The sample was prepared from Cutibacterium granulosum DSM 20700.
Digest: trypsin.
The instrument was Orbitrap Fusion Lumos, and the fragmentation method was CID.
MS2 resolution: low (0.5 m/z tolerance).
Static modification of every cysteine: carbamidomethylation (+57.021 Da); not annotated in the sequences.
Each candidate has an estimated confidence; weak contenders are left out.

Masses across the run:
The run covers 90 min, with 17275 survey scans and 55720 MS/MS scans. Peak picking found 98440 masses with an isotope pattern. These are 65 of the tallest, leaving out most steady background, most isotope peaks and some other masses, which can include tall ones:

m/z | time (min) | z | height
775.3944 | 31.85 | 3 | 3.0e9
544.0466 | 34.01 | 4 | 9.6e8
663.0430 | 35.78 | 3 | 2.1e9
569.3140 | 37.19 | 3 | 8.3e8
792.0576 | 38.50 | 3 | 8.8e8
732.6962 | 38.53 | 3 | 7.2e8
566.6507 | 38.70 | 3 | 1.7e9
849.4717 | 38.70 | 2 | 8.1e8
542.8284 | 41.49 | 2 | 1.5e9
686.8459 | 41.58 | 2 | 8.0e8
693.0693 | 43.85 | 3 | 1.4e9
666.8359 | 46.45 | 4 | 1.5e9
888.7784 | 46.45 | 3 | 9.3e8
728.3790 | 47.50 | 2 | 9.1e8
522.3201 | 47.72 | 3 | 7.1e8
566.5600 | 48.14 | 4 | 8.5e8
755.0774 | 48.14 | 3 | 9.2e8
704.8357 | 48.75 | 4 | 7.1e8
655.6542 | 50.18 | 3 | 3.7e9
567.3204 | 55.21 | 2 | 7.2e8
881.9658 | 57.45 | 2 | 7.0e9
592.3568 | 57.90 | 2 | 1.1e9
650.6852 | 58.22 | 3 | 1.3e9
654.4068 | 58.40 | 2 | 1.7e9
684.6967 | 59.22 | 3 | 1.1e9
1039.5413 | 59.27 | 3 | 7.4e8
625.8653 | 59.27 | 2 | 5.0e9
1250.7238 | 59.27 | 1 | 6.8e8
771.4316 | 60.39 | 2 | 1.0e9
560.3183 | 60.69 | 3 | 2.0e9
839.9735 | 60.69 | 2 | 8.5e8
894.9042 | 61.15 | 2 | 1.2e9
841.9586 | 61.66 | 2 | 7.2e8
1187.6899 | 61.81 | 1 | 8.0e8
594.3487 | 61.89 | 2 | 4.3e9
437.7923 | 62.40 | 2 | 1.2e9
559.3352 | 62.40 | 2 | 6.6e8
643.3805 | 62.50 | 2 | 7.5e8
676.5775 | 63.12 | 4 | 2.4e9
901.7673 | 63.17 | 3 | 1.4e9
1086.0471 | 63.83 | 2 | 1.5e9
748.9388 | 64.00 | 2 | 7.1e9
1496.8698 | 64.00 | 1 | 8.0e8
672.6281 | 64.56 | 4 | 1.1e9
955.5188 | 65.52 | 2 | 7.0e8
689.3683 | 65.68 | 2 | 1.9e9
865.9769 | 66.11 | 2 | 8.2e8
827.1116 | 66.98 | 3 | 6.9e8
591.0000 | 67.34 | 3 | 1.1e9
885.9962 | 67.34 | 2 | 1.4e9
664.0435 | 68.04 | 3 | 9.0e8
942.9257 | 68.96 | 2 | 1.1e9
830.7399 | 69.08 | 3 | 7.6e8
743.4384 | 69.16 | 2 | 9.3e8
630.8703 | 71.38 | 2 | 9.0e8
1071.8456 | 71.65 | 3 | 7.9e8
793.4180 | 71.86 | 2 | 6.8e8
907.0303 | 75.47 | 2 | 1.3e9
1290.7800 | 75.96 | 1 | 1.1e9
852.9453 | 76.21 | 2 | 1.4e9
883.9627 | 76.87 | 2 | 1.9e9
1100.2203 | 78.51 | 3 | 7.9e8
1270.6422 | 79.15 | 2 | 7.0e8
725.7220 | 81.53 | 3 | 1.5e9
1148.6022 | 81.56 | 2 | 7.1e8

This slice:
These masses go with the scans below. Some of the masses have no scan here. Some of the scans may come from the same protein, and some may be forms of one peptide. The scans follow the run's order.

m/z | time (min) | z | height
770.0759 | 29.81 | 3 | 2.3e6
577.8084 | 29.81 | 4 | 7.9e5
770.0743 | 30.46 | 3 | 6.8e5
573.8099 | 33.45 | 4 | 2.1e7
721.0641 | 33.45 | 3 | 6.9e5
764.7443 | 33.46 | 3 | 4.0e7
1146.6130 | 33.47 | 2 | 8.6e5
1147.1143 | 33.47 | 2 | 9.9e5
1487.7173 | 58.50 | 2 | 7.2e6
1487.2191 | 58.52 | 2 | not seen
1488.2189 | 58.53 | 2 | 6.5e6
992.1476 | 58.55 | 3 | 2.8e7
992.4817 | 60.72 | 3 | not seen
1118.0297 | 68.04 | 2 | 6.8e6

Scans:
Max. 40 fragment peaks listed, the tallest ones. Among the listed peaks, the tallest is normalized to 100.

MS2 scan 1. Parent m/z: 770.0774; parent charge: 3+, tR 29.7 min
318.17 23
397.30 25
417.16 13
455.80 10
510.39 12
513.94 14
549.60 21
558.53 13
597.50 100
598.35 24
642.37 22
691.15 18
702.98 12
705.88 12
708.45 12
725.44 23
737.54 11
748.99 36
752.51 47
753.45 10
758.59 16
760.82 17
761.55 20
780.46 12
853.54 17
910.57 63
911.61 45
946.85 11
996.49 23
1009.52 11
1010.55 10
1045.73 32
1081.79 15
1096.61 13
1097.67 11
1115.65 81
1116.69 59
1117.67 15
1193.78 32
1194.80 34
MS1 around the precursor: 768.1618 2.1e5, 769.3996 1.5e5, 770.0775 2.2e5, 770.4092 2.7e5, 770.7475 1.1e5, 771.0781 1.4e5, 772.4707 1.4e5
Call: M(+15.99)AVVARPESSAPSVGQQSIHLK
Posterior probability: 0.99
Annotated peaks:
m/z 318.17: b3+
m/z 397.30: y3+
m/z 417.16: b4+
m/z 455.80: y8++
m/z 510.39: y4+
m/z 558.53: b11++
m/z 597.50: y5+ or y11++
m/z 691.15: b14-H2O++
m/z 708.45: y6-NH3+
m/z 725.44: y6+
m/z 853.54: y7+
m/z 910.57: y8+
m/z 911.61: y8+ 13C
m/z 946.85: y18++
m/z 996.49: y19++
m/z 1009.52: y9+
m/z 1045.73: y20++
m/z 1081.79: b21++
m/z 1096.61: y10+
m/z 1097.67: y10+ 13C
m/z 1115.65: b11+
m/z 1116.69: b11+ 13C
m/z 1193.78: y11+

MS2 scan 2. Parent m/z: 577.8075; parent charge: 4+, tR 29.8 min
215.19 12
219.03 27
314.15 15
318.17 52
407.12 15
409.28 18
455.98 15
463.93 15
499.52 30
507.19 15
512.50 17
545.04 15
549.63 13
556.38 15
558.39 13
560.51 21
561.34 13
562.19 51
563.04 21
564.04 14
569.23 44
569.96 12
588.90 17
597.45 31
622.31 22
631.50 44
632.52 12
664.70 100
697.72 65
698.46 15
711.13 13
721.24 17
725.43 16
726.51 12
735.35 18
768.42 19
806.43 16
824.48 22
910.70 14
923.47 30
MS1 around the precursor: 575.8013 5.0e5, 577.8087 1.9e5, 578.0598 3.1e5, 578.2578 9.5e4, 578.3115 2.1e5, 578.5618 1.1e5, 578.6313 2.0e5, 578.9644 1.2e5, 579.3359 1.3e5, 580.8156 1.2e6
The same neutral mass as scan 1, at another charge and at about the same time. Recurring here: scan 1's b3+, b11++, y6+, y8+ and y8++.
Call: M(+15.99)AVVARPESSAPSVGQQSIHLK
Posterior probability: 0.90
Annotated peaks:
m/z 219.03: b2+
m/z 318.17: b3+
m/z 455.98: y8++
m/z 558.39: b11++
m/z 597.45: y5+ or y11++
m/z 631.50: y18+++
m/z 664.70: y19+++
m/z 697.72: y20+++
m/z 725.43: y6+
m/z 910.70: y8+

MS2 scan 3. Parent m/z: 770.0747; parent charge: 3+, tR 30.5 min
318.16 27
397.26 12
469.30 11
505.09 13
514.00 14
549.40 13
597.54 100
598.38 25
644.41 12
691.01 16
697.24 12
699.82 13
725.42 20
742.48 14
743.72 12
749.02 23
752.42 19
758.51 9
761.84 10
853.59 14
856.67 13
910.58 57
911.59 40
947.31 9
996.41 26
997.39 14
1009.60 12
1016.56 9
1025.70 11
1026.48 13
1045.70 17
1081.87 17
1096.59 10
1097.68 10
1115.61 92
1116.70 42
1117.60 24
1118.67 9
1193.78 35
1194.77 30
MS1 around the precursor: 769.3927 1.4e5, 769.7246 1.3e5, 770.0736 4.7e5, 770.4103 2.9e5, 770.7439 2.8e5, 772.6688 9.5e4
The same neutral mass as scan 2, in a different charge state. Recurring here: scan 2's b3+, y6+ and y8+.
Call: M(+15.99)AVVARPESSAPSVGQQSIHLK
Posterior probability: 0.99
Annotated peaks:
m/z 318.16: b3+
m/z 397.26: y3+
m/z 597.54: y11++ or y5+
m/z 644.41: b6+
m/z 691.01: b14-H2O++
m/z 699.82: b14++
m/z 725.42: y6+
m/z 853.59: y7+
m/z 856.67: b17++
m/z 910.58: y8+
m/z 911.59: y8+ 13C
m/z 996.41: y19++
m/z 1009.60: y9+
m/z 1026.48: b10-H2O+
m/z 1045.70: y20++
m/z 1081.87: b21++
m/z 1096.59: y10+
m/z 1115.61: b11+
m/z 1116.70: b11+ 13C
m/z 1193.78: y11+
m/z 1194.77: y11+ 13C

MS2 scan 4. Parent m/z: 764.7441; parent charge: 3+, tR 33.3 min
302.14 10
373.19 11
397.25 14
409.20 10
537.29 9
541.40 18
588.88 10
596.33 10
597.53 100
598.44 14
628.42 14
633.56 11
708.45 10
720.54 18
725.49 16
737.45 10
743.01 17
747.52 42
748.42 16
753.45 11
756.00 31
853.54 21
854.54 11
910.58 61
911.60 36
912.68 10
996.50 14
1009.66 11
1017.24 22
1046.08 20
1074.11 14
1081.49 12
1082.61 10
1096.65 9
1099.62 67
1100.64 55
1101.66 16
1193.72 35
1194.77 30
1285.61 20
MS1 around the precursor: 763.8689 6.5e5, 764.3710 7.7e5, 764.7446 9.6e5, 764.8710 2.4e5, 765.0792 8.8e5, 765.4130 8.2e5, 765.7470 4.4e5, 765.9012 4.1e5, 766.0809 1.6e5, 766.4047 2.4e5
Relative to scan 3, this peptide measures about 15.99 Da lighter. The peaks in common include that scan's y3+, y7+, y8+, y9+, y10+, y11+ and y19++. Moved by the same mass: that scan's b3+ to 302.14, b6+ to 628.42, b11+ to 1099.62.
Call: MAVVARPESSAPSVGQQSIHLK
Posterior probability: 0.99
Annotated peaks:
m/z 302.14: b3+
m/z 397.25: y3+
m/z 541.40: b11-H2O++
m/z 597.53: y11++ or y5+
m/z 628.42: b6+
m/z 708.45: b7-NH3+ or y6-NH3+
m/z 720.54: b15++
m/z 725.49: y6+ or b7+
m/z 853.54: y7+
m/z 910.58: y8+
m/z 911.60: y8+ 13C
m/z 996.50: y19++
m/z 1009.66: y9+
m/z 1017.24: b20++
m/z 1081.49: y21++
m/z 1096.65: y10+
m/z 1099.62: b11+
m/z 1100.64: b11+ 13C
m/z 1193.72: y11+
m/z 1194.77: y11+ 13C

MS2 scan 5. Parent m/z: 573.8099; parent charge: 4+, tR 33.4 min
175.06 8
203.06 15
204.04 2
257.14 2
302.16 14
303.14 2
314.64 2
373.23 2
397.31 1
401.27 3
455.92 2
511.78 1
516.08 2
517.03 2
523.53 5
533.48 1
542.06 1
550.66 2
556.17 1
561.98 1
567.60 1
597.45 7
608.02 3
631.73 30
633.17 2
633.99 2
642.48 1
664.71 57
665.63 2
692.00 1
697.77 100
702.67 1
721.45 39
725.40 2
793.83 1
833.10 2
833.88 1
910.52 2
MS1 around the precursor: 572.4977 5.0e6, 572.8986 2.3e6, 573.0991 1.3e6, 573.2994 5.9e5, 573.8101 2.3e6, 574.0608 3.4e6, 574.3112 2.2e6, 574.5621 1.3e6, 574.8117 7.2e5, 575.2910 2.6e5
Relative to scan 2, the neutral mass is about 15.99 Da lighter. Recurring here: that scan's y8+, y8++, y18+++, y19+++ and y20+++. Shifted by that mass: that scan's b2+ to 203.06, b3+ to 302.16.
Call: MAVVARPESSAPSVGQQSIHLK
Posterior probability: 0.99
Annotated peaks:
m/z 175.06: a2+
m/z 203.06: b2+
m/z 302.16: b3+
m/z 373.23: a4+
m/z 401.27: b4+
m/z 455.92: y8++
m/z 523.53: y15+++
m/z 608.02: y17+++
m/z 631.73: y18+++
m/z 664.71: y19+++
m/z 697.77: y20+++
m/z 721.45: y21+++
m/z 833.10: y16++
m/z 910.52: y8+

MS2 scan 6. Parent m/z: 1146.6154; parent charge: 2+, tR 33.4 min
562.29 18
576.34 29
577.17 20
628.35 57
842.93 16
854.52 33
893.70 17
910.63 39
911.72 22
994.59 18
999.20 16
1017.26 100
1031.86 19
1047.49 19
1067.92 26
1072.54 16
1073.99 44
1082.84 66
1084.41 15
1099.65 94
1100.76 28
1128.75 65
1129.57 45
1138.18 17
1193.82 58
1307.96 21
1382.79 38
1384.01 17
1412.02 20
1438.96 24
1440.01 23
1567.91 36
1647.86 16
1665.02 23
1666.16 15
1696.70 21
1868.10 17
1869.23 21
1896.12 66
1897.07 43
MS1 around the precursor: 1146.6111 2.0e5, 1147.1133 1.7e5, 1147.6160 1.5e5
Same neutral mass as scan 4, at another charge and at about the same time. Recurring here: that scan's b6+, b11+, b20++, y8+ and y11+.
Call: MAVVARPESSAPSVGQQSIHLK
Posterior probability: 0.90
Annotated peaks:
m/z 628.35: b6+
m/z 854.52: b8+
m/z 910.63: y8+
m/z 911.72: y8+ 13C
m/z 1017.26: b20++
m/z 1073.99: b21++
m/z 1099.65: b11+
m/z 1100.76: b11+ 13C
m/z 1193.82: y11+
m/z 1382.79: b14+
m/z 1438.96: y14+
m/z 1440.01: y14+ 13C
m/z 1567.91: y15+
m/z 1647.86: y16-NH3+
m/z 1665.02: y16+
m/z 1666.16: y16+ 13C
m/z 1868.10: a19+
m/z 1896.12: b19+
m/z 1897.07: b19+ 13C

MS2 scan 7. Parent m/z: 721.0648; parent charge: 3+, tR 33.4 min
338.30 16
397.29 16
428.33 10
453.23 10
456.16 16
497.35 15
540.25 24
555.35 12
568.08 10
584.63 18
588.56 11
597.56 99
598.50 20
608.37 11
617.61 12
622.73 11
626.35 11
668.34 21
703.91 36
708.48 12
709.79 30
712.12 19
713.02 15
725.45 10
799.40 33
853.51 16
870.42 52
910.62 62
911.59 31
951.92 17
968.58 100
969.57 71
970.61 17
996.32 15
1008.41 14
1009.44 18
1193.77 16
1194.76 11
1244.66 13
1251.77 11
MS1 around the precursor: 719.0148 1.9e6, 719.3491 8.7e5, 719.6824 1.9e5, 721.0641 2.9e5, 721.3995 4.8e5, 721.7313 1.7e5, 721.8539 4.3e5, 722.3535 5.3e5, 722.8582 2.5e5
Relative to scan 4, this peptide measures about 131.04 Da lighter. The two peak together, so the shorter may have broken off the longer in the ion source. Shared peaks include that scan's y3+, y7+, y8+, y11+ and y19++. Moved by the same mass, divided by the ion's charge: that scan's b6+ to 497.35 (b5+ here), b11+ to 968.58 (b10+ here), b20++ to 951.92 (b19++ here).
Call: AVVARPESSAPSVGQQSIHLK
Posterior probability: 0.99
Annotated peaks:
m/z 397.29: y3+
m/z 497.35: b5+
m/z 568.08: b12-H2O++
m/z 588.56: y11-H2O++
m/z 597.56: y11++ or y5+
m/z 617.61: b13-H2O++
m/z 626.35: b13++
m/z 708.48: y6-NH3+
m/z 725.45: y6+
m/z 853.51: y7+
m/z 910.62: y8+
m/z 911.59: y8+ 13C
m/z 951.92: b19++
m/z 968.58: b10+
m/z 969.57: b10+ 13C
m/z 996.32: y19++
m/z 1008.41: b20++
m/z 1193.77: y11+
m/z 1194.76: y11+ 13C
m/z 1251.77: b13+

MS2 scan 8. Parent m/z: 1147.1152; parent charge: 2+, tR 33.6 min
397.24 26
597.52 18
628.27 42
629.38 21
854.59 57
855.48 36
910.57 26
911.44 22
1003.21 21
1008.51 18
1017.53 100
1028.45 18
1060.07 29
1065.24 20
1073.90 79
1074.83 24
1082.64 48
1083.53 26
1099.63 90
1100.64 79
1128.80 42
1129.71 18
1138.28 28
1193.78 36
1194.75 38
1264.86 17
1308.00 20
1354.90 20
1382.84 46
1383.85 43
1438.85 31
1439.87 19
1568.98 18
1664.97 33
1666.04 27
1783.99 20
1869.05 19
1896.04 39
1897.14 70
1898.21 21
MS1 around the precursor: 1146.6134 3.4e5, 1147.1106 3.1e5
Call: MAVVARPESSAPSVGQQSIHLK selected as M+1
Posterior probability: 0.90
Annotated peaks:
m/z 397.24: y3+
m/z 597.52: y5+ or y11++
m/z 628.27: b6+
m/z 629.38: b6+ 13C
m/z 854.59: b8+
m/z 855.48: b8+ 13C
m/z 910.57: y8+
m/z 1028.45: b10+
m/z 1073.90: b21++
m/z 1082.64: b11-NH3+
m/z 1083.53: b11-NH3+ 13C
m/z 1099.63: b11+
m/z 1100.64: b11+ 13C
m/z 1193.78: y11+
m/z 1264.86: y12+
m/z 1382.84: b14+
m/z 1383.85: b14+ 13C
m/z 1438.85: y14+
m/z 1664.97: y16+
m/z 1666.04: y16+ 13C
m/z 1896.04: b19+

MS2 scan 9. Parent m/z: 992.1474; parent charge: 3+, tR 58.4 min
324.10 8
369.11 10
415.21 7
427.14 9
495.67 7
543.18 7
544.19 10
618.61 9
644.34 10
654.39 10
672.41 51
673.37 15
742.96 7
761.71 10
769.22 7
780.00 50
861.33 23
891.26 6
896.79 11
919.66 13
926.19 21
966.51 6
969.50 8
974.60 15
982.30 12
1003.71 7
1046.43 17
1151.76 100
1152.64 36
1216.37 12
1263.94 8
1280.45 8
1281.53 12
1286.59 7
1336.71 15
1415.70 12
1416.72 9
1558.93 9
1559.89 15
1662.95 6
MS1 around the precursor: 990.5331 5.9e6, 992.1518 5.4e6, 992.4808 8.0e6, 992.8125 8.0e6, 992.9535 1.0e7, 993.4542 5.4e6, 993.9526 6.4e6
Call: WVQEEPINQGAYPYMNNHLAAELSAK selected as M+1
Posterior probability: 0.85
Annotated peaks:
m/z 543.18: b4+
m/z 618.61: y6+
m/z 644.34: a5+
m/z 654.39: b5-H2O+ or y18-H2O+++
m/z 672.41: b5+
m/z 673.37: b5+ 13C
m/z 769.22: b6+
m/z 780.00: y14++
m/z 861.33: y15++
m/z 896.79: y16++ or y24+++
m/z 1046.43: y19++
m/z 1151.76: y21++
m/z 1216.37: y22++
m/z 1415.70: b12+
m/z 1416.72: b12+ 13C
m/z 1558.93: y14+

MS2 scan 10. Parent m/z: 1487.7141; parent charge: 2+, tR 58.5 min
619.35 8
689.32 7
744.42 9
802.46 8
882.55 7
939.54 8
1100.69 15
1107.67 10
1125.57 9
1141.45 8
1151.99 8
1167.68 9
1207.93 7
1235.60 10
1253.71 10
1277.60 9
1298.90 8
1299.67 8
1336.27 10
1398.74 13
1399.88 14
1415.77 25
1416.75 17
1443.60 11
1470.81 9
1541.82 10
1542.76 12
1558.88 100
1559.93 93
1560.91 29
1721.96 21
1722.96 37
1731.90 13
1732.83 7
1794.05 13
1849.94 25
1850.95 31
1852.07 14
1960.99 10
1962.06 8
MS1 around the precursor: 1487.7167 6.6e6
Call: WVQEEPINQ(+0.98)GAYPYMNNHLAAELSAK
Posterior probability: 0.40
Lower-ranked matches: WVQEEPIN(+0.98)QGAYPYMNNHLAAELSAK 0.30; WVQEEPINQGAYPYMNNHLAAELSAK selected as M+1 0.05; WVQ(+0.98)EEPINQGAYPYMNNHLAAELSAK 0.05
Annotated peaks under the best match:
m/z 689.32: y7+
m/z 802.46: y8+
m/z 882.55: b7+
m/z 939.54: y9+
m/z 1107.67: b9-H2O+
m/z 1125.57: b9+
m/z 1167.68: y11+
m/z 1207.93: y22-H2O++
m/z 1235.60: b11-H2O+
m/z 1253.71: b11+
m/z 1298.90: y12+
m/z 1398.74: b12-H2O+
m/z 1416.75: b12+
m/z 1541.82: y14-NH3+
m/z 1558.88: y14+
m/z 1559.93: y14+ 13C
m/z 1721.96: y15+
m/z 1849.94: y17+
m/z 1850.95: y17+ 13C
m/z 1960.99: y18-H2O+

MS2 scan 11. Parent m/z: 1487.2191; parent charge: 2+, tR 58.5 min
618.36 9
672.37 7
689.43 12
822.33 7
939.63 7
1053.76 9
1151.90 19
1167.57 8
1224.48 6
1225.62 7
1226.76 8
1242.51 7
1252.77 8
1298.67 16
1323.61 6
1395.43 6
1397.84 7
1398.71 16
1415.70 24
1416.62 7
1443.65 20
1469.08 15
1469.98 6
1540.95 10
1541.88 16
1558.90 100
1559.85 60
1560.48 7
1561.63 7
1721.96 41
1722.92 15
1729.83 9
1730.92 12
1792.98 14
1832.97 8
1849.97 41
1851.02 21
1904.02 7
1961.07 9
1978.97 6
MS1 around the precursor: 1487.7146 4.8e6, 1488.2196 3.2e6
Call: WVQEEPINQGAYPYMNNHLAAELSAK
Posterior probability: 0.90
Annotated peaks:
m/z 618.36: y6+
m/z 689.43: y7+
m/z 939.63: y9+
m/z 1053.76: y10+
m/z 1151.90: y21++
m/z 1167.57: y11+
m/z 1224.48: a11+
m/z 1252.77: b11+
m/z 1298.67: y12+
m/z 1397.84: b12-H2O+
m/z 1398.71: b12-NH3+
m/z 1415.70: b12+
m/z 1416.62: b12+ 13C
m/z 1443.65: y13-H2O+
m/z 1540.95: y14-H2O+
m/z 1541.88: y14-NH3+
m/z 1558.90: y14+
m/z 1559.85: y14+ 13C
m/z 1721.96: y15+
m/z 1722.92: y15+ 13C
m/z 1792.98: y16+
m/z 1832.97: y17-NH3+
m/z 1849.97: y17+
m/z 1851.02: y17+ 13C
m/z 1904.02: b16-NH3+
m/z 1961.07: y18-NH3+

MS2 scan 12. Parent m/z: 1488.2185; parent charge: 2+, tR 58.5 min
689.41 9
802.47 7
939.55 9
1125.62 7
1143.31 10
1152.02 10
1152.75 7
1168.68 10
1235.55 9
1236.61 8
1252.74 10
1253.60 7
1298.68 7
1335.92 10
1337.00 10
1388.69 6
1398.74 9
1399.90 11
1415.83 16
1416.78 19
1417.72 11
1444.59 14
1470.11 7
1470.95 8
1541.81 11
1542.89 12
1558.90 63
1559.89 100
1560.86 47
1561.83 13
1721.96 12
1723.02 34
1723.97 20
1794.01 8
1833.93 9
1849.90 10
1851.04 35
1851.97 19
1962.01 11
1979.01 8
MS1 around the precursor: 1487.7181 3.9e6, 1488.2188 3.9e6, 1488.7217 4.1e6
Call: WVQEEPINQ(+0.98)GAYPYMNNHLAAELSAK selected as M+1
Posterior probability: 0.30
Lower-ranked matches: WVQEEPINQGAYPYMNN(+0.98)HLAAELSAK selected as M+1 0.25; WVQEEPIN(+0.98)QGAYPYMNNHLAAELSAK selected as M+1 0.15; WVQEEPINQGAYPYMN(+0.98)NHLAAELSAK selected as M+1 0.15
Annotated peaks under the best match:
m/z 689.41: y7+
m/z 802.47: y8+
m/z 939.55: y9+
m/z 1125.62: b9+
m/z 1143.31: y21-H2O++
m/z 1235.55: b11-H2O+
m/z 1298.68: y12+
m/z 1335.92: b23++
m/z 1388.69: a12+
m/z 1398.74: b12-H2O+
m/z 1416.78: b12+
m/z 1417.72: b12+ 13C
m/z 1541.81: y14-NH3+
m/z 1542.89: y14-NH3+ 13C
m/z 1558.90: y14+
m/z 1721.96: y15+
m/z 1849.90: y17+
m/z 1962.01: y18-NH3+
m/z 1979.01: y18+

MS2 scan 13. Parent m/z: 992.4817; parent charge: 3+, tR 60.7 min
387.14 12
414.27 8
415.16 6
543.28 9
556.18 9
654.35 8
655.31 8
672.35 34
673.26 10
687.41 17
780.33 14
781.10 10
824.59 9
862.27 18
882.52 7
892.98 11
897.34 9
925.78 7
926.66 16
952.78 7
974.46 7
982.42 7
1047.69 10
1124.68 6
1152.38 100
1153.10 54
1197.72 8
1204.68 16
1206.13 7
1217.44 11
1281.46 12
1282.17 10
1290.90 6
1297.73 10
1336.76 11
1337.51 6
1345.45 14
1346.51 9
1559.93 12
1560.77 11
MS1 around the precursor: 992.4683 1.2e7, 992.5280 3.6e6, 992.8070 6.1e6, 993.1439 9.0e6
Call: WVQEEPINQGAYPYMN(+0.98)NHLAAELSAK selected as M+1
Posterior probability: 0.45
Lower-ranked matches: WVQEEPINQGAYPYMNN(+0.98)HLAAELSAK selected as M+1 0.45
Annotated peaks under the best match:
m/z 414.27: b3+
m/z 543.28: b4+
m/z 654.35: b5-H2O+
m/z 672.35: b5+
m/z 673.26: b5+ 13C
m/z 780.33: y14++
m/z 862.27: y15++
m/z 882.52: b7+
m/z 897.34: y16++ or y24+++
m/z 1124.68: b9+
m/z 1152.38: y21++
m/z 1281.46: y23++
m/z 1345.45: y24++
m/z 1559.93: y14+
m/z 1560.77: y14+ 13C

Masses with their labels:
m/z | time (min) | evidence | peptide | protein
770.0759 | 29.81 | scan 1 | M(+15.99)AVVARPESSAPSVGQQSIHLK | kgd
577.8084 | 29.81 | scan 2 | M(+15.99)AVVARPESSAPSVGQQSIHLK | kgd
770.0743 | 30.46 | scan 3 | M(+15.99)AVVARPESSAPSVGQQSIHLK | kgd
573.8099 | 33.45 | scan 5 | MAVVARPESSAPSVGQQSIHLK | kgd
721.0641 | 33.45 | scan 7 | AVVARPESSAPSVGQQSIHLK | kgd
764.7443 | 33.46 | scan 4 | MAVVARPESSAPSVGQQSIHLK | kgd
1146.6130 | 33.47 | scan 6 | MAVVARPESSAPSVGQQSIHLK | kgd
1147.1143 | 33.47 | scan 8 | MAVVARPESSAPSVGQQSIHLK selected as M+1 | kgd
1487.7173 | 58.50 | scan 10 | WVQEEPINQ(+0.98)GAYPYMNNHLAAELSAK (modification uncertain) | kgd
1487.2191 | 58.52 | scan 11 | WVQEEPINQGAYPYMNNHLAAELSAK | kgd
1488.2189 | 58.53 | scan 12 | WVQEEPINQ(+0.98)GAYPYMNNHLAAELSAK selected as M+1 (only a guess) | kgd, if the peptide is right
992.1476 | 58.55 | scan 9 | WVQEEPINQGAYPYMNNHLAAELSAK selected as M+1 | kgd
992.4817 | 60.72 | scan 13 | WVQEEPINQGAYPYMN(+0.98)NHLAAELSAK selected as M+1 (uncertain) | kgd
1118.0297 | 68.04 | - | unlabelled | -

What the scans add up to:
- Scans 1, 2, 3, 4, 5, 6, 7, 8, 9, 10, 11 and 13: 3 peptides of Alpha-ketoglutarate decarboxylase (kgd, A0A9X5LU15). These scans cover residues 1191-1216 and 1225-1246 of its 1259 residues. Scan 12 may belong here too.